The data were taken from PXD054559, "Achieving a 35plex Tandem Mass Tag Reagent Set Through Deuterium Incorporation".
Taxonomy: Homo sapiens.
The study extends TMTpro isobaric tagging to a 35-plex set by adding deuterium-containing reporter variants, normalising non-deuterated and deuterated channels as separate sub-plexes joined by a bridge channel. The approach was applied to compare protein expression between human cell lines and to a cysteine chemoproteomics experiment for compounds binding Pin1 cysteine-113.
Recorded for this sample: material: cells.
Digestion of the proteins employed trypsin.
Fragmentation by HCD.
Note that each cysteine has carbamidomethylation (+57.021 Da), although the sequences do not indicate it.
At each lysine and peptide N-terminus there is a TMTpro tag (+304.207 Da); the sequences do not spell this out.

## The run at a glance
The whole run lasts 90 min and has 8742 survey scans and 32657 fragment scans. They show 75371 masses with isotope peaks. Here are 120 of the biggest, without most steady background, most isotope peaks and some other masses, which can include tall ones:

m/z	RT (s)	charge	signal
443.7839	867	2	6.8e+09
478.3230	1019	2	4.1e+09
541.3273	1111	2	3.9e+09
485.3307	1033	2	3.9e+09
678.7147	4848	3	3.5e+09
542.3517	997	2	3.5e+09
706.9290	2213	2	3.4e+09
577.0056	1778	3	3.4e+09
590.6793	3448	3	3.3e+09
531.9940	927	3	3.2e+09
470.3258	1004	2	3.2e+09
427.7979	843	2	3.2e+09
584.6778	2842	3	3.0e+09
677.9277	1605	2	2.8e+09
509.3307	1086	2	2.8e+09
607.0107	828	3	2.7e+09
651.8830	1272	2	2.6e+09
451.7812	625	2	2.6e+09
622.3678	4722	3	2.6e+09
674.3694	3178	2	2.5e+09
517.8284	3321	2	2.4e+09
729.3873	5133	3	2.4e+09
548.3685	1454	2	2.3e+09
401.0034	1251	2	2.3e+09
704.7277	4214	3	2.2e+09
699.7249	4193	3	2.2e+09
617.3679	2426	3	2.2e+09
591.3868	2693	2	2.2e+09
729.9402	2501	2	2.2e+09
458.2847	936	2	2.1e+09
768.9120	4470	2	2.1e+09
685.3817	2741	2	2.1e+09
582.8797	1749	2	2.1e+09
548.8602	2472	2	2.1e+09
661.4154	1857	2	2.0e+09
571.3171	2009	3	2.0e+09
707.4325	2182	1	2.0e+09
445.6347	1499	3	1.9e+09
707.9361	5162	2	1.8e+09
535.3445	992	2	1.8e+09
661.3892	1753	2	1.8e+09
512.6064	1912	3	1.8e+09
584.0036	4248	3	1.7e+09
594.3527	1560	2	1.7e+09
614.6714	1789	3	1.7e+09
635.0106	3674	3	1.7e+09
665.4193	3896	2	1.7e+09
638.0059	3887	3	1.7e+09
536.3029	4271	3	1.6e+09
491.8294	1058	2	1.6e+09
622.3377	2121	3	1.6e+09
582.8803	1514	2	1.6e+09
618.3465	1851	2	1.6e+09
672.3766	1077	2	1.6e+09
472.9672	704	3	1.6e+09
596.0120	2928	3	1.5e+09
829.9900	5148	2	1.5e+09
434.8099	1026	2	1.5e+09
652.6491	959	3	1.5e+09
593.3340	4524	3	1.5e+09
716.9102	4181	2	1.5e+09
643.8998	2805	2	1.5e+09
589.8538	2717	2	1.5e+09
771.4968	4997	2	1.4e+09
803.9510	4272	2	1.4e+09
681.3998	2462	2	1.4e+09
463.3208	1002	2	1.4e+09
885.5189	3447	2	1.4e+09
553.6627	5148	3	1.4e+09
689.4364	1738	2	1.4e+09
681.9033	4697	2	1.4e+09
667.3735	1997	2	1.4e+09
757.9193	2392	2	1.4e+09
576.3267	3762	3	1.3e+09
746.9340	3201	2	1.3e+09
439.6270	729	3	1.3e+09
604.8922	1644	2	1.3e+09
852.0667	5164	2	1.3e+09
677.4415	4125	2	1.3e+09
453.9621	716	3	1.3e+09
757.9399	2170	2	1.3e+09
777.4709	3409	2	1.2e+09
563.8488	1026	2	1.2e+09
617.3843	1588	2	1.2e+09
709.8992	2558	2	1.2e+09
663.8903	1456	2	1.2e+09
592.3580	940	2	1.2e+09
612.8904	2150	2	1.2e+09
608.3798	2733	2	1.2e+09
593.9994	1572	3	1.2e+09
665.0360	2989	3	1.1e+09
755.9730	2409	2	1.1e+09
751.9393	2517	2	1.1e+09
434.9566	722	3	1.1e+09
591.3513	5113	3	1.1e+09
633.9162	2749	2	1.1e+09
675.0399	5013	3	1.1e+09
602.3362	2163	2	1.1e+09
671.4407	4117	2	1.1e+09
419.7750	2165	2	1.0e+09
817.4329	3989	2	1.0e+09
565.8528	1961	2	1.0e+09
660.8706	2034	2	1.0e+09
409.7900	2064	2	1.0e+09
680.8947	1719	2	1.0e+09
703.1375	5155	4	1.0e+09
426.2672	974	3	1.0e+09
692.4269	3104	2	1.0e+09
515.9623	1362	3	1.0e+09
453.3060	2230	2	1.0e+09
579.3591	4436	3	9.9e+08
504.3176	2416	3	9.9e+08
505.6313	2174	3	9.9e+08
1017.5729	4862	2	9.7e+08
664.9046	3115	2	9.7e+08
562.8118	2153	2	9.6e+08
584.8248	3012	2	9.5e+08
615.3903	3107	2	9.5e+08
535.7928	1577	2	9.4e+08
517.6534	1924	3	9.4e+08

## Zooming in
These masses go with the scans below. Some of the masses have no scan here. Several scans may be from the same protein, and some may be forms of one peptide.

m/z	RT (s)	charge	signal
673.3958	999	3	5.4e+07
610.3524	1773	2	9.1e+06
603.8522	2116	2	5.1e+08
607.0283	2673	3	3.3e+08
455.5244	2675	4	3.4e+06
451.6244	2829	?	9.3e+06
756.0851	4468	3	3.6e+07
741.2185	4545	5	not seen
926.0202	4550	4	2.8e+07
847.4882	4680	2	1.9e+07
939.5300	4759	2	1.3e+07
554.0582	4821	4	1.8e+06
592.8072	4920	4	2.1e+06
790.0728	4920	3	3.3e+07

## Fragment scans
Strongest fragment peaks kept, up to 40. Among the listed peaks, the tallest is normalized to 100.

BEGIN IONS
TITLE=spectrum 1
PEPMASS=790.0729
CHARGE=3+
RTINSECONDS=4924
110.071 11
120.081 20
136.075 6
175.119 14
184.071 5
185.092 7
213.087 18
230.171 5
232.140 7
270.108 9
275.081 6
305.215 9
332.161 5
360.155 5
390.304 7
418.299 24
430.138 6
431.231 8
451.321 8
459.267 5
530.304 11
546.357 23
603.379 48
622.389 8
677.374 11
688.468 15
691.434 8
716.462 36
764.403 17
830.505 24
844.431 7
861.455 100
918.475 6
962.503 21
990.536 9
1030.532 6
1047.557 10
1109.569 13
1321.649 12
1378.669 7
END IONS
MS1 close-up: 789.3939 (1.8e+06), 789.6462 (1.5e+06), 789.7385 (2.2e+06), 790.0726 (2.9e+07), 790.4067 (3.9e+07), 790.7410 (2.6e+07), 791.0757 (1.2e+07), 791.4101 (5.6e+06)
Peptide: LQGINCGPDFTPSFANLGR
Chance of being right: 99%
Peaks accounted for: 175.119 (y1) | 232.140 (y2) | 459.267 (y4) | 530.304 (y5) | 677.374 (y6) | 764.403 (y7) | 861.455 (y8) | 431.231 (y8^2) | 962.503 (y9) | 1109.569 (y10) | 1321.649 (y12) | 1378.669 (y13) | 418.299 (b1) | 546.357 (b2) | 603.379 (b3) | 716.462 (b4) | 830.505 (b5) | 990.536 (b6) | 1047.557 (b7) | 844.431 (y8-NH3) | 1030.532 (b7-NH3) | 390.304 (a1) | 688.468 (a4) | 185.092 (PS internal) | 213.087 (PD internal) | 270.108 (GPD internal) | 275.081 (NC internal) | 332.161 (PSF internal) | 360.155 (PDF internal) | 430.138 (CGPD internal) | 120.081 (Imm-F) | 305.215 (tag ion)

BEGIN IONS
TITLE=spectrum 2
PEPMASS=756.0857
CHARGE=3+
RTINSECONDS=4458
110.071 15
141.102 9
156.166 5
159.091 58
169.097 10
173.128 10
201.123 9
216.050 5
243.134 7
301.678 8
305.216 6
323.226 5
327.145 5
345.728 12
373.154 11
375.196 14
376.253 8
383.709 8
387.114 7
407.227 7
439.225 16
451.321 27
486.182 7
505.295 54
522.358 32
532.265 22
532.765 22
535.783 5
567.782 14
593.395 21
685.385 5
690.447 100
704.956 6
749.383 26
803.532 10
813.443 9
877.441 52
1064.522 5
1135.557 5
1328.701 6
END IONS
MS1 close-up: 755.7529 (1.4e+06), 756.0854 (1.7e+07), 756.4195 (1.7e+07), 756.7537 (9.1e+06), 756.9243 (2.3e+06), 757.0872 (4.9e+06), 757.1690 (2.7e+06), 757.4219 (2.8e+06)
Peptide: AEPM[+15.9949]QWASLELPAAK
Chance of being right: 99%
Peaks accounted for: 451.321 (y1) | 522.358 (y2) | 593.395 (y3) | 690.447 (y4) | 345.728 (y4^2) | 803.532 (y5) | 376.253 (b1) | 505.295 (b2) | 749.383 (b4) | 877.441 (b5) | 685.385 (b4-CH4SO) | 813.443 (b5-CH4SO) | 141.102 (PA-CO internal) | 169.097 (PA internal) | 173.128 (SL-CO internal) | 201.123 (SL internal) | 243.134 (LE internal) | 373.154 (PM[+15.9949]Q internal) | 159.091 (Imm-W) | 305.216 (tag ion)

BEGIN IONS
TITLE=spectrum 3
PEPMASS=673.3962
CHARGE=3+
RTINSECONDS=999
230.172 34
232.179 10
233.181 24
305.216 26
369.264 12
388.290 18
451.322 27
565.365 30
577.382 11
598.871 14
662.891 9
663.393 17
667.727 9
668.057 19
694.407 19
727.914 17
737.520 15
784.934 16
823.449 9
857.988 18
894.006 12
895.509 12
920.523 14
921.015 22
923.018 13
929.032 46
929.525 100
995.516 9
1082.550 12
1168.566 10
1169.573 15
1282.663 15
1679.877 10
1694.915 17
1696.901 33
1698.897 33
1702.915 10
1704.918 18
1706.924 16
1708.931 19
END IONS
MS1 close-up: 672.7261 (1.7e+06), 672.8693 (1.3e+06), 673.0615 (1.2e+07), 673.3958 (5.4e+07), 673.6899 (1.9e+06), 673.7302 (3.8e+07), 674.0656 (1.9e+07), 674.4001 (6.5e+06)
Peptide: KLSSGNEENK
Chance of being right: 99%
Peaks accounted for: 451.322 (y1) | 565.365 (y2) | 694.407 (y3) | 823.449 (y4) | 737.520 (b1) | 369.264 (b1^2) | 662.891 (b7^2) | 667.727 (precursor-NH3^3) | 305.216 (tag ion) | 668.057 (precursor-NH3^3 iso1)

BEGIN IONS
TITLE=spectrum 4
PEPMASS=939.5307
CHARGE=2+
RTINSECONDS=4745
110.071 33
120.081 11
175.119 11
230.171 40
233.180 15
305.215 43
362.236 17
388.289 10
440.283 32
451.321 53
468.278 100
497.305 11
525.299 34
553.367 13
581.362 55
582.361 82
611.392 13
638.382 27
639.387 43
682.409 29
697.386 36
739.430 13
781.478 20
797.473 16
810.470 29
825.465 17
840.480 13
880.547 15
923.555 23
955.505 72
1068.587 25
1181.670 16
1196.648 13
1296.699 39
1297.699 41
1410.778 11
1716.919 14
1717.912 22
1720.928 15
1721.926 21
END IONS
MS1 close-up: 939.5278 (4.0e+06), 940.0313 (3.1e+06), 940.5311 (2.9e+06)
Peptide: YITGTDILDMK
Chance of being right: 99%
Peaks accounted for: 451.321 (y1) | 582.361 (y2) | 697.386 (y3) | 810.470 (y4) | 923.555 (y5) | 1196.648 (y8) | 1297.699 (y9) | 1410.778 (y10) | 468.278 (b1) | 581.362 (b2) | 682.409 (b3) | 739.430 (b4) | 840.480 (b5) | 955.505 (b6) | 1068.587 (b7) | 1181.670 (b8) | 1296.699 (b9) | 440.283 (a1) | 553.367 (a2) | 305.215 (tag ion)

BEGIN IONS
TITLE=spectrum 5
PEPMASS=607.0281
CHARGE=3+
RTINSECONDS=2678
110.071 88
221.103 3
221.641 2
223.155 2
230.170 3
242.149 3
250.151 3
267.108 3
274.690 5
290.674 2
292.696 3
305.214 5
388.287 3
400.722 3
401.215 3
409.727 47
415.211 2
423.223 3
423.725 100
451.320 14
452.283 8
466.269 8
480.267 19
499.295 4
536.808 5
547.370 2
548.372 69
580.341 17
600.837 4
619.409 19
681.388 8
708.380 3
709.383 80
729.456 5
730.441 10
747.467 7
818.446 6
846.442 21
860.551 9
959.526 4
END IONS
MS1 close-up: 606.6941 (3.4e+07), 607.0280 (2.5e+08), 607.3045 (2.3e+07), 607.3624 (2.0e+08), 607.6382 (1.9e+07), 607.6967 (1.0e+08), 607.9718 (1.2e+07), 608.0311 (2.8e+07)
Peptide: FQEHIIQAPK
Chance of being right: 99%
Peaks accounted for: 451.320 (y1) | 548.372 (y2) | 274.690 (y2^2) | 619.409 (y3) | 747.467 (y4) | 860.551 (y5) | 452.283 (b1) | 580.341 (b2) | 709.383 (b3) | 846.442 (b4) | 423.725 (b4^2) | 959.526 (b5) | 480.267 (b5^2) | 536.808 (b6^2) | 600.837 (b7^2) | 729.456 (y4-H2O) | 730.441 (y4-NH3) | 415.211 (b4-NH3^2) | 681.388 (a3) | 818.446 (a4) | 242.149 (IQ internal) | 267.108 (EH internal) | 110.071 (Imm-H) | 305.214 (tag ion)

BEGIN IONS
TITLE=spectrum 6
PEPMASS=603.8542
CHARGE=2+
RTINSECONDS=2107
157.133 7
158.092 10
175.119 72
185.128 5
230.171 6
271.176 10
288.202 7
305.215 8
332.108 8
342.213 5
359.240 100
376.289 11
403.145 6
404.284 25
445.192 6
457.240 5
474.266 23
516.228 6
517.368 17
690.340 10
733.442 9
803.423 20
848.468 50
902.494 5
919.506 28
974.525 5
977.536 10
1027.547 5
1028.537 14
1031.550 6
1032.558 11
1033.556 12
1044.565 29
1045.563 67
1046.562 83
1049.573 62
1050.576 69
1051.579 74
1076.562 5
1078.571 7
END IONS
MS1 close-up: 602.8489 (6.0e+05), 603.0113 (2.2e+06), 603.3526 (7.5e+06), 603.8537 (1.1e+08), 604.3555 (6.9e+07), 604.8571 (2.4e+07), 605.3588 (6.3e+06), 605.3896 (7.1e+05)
Peptide: VLSEDAIR
Chance of being right: 99%
Peaks accounted for: 175.119 (y1) | 288.202 (y2) | 359.240 (y3) | 474.266 (y4) | 690.340 (y6) | 803.423 (y7) | 404.284 (b1) | 517.368 (b2) | 733.442 (b4) | 848.468 (b5) | 919.506 (b6) | 158.092 (y1-NH3) | 271.176 (y2-NH3) | 342.213 (y3-NH3) | 457.240 (y4-NH3) | 376.289 (a1) | 157.133 (AI-CO internal) | 185.128 (AI internal) | 332.108 (SED internal) | 403.145 (SEDA internal) | 445.192 (LSED internal) | 305.215 (tag ion)

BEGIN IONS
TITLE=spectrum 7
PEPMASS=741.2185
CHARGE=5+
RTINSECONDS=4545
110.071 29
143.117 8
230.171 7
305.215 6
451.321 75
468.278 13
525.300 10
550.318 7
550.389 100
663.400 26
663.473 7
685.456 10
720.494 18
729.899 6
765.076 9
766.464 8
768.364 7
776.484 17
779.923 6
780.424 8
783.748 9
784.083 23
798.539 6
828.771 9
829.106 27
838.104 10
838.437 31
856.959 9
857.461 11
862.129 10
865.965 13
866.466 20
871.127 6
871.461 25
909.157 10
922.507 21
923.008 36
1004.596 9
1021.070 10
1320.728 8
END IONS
Peptide: STGLILDSGATHTTAIPVHDGYVLQQGIVK as its M+2 isotope
Chance of being right: 98%
Peaks accounted for: 451.321 (y1) | 550.389 (y2) | 663.473 (y3) | 720.494 (y4) | 550.318 (b3) | 663.400 (b4) | 776.484 (b5) | 1004.596 (b7) | 1320.728 (b11) | 779.923 (b13^2) | 865.965 (b15^2) | 922.507 (b16^2) | 783.748 (b21^3) | 838.104 (b22^3) | 871.127 (b23^3) | 856.959 (b15-H2O^2) | 110.071 (Imm-H) | 305.215 (tag ion) | 780.424 (b13^2 iso1) | 784.083 (b21^3 iso1) | 838.437 (b22^3 iso1) | 857.461 (b15-H2O^2 iso1) | 866.466 (b15^2 iso1) | 871.461 (b23^3 iso1) | 923.008 (b16^2 iso1)

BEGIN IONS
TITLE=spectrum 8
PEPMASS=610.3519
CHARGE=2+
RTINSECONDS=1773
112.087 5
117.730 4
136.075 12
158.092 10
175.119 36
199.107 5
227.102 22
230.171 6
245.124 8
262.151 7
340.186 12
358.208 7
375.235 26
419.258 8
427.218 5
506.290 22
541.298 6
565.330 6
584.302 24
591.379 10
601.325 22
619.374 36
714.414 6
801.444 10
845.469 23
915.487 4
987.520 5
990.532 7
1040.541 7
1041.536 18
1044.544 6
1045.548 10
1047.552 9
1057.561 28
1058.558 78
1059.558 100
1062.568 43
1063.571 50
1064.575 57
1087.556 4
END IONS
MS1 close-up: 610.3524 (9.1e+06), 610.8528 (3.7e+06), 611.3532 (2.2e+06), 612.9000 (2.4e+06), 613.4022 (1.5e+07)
Peptide: NSLPELSR
Chance of being right: 99%
Peaks accounted for: 175.119 (y1) | 262.151 (y2) | 375.235 (y3) | 601.325 (y5) | 714.414 (y6) | 801.444 (y7) | 419.258 (b1) | 506.290 (b2) | 619.374 (b3) | 845.469 (b5) | 158.092 (y1-NH3) | 245.124 (y2-NH3) | 358.208 (y3-NH3) | 584.302 (y5-NH3) | 591.379 (a3) | 340.186 (LPE internal) | 427.218 (SLPE internal) | 112.087 (Imm-R-NH3)

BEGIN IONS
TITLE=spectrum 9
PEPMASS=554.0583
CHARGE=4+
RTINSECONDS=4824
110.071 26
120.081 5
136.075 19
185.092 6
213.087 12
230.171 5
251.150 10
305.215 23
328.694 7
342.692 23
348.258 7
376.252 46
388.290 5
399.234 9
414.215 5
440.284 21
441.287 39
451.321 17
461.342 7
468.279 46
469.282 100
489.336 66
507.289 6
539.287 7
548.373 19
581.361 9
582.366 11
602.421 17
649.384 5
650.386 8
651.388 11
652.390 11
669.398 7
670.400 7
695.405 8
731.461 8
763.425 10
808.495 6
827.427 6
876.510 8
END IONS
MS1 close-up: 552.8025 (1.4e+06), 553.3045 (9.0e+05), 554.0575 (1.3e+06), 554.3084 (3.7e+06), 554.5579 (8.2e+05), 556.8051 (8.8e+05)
Peptide: AIIEEYLHLNDM[+15.9949]K
Chance of being right: 99%
Peaks accounted for: 451.321 (y1) | 827.427 (y4) | 414.215 (y4^2) | 539.287 (y6^2) | 376.252 (b1) | 489.336 (b2) | 602.421 (b3) | 731.461 (b4) | 649.384 (y3-CH4SO) | 763.425 (y4-CH4SO) | 876.510 (y5-CH4SO) | 507.289 (y6-CH4SO^2) | 348.258 (a1) | 461.342 (a2) | 110.071 (Imm-H) | 136.075 (Imm-Y) | 305.215 (tag ion)

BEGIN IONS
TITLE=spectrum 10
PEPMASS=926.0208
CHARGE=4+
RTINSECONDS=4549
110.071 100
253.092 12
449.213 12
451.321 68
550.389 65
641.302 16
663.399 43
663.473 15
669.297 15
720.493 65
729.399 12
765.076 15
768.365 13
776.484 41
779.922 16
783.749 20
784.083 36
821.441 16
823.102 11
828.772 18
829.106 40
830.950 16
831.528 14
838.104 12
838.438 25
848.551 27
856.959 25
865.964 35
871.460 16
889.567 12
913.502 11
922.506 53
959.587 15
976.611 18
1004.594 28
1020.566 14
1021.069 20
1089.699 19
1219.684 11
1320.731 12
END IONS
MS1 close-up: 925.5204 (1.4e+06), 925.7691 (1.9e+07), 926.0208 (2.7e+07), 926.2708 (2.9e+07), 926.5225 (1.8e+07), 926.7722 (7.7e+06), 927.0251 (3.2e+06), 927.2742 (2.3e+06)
Peptide: STGLILDSGATHTTAIPVHDGYVLQQGIVK as its M+1 isotope
Chance of being right: 99%
Peaks accounted for: 451.321 (y1) | 550.389 (y2) | 663.473 (y3) | 720.493 (y4) | 848.551 (y5) | 976.611 (y6) | 1089.699 (y7) | 663.399 (b4) | 776.484 (b5) | 889.567 (b6) | 1004.594 (b7) | 1219.684 (b10) | 1320.731 (b11) | 729.399 (b12^2) | 779.922 (b13^2) | 865.964 (b15^2) | 922.506 (b16^2) | 1020.566 (b18^2) | 783.749 (b21^3) | 838.104 (b22^3) | 831.528 (y5-NH3) | 959.587 (y6-NH3) | 821.441 (b14-H2O^2) | 856.959 (b15-H2O^2) | 913.502 (b16-H2O^2) | 253.092 (HD internal) | 449.213 (PVHD internal) | 669.297 (PVHDGY internal) | 110.071 (Imm-H) | 784.083 (b21^3 iso1) | 838.438 (b22^3 iso1) | 1021.069 (b18^2 iso1)

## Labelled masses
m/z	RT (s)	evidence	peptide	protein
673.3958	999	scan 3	KLSSGNEENK	CHORDC1
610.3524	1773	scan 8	NSLPELSR	CHORDC1
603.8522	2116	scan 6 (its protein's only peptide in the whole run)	VLSEDAIR	DTYMK (rests on one peptide)
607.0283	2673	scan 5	FQEHIIQAPK	CHORDC1
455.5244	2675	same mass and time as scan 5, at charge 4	FQEHIIQAPK	CHORDC1
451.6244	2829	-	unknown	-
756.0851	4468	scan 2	AEPM[+15.9949]QWASLELPAAK	CHORDC1
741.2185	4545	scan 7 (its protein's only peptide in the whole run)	STGLILDSGATHTTAIPVHDGYVLQQGIVK as its M+2 isotope	ACTL6A (rests on one peptide)
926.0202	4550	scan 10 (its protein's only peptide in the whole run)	STGLILDSGATHTTAIPVHDGYVLQQGIVK as its M+1 isotope	ACTL6A (rests on one peptide)
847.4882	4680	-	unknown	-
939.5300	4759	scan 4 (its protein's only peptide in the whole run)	YITGTDILDMK	TMED5 (rests on one peptide)
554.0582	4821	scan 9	AIIEEYLHLNDM[+15.9949]K	EIF4G1
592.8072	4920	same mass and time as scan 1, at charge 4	LQGINCGPDFTPSFANLGR	EIF4G1
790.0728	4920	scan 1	LQGINCGPDFTPSFANLGR	EIF4G1

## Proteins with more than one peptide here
- Scans 1 and 9: 2 peptides of Eukaryotic translation initiation factor 4 gamma 1 (EIF4G1, Q04637). These scans cover residues 657-675 and 1248-1260 of its 1599 residues.
- Scans 2, 3, 5 and 8: 4 peptides of Cysteine and histidine-rich domain-containing protein 1 (CHORDC1, Q9UHD1). These scans cover residues 92-101, 134-143, 249-256 and 307-321 of its 332 residues.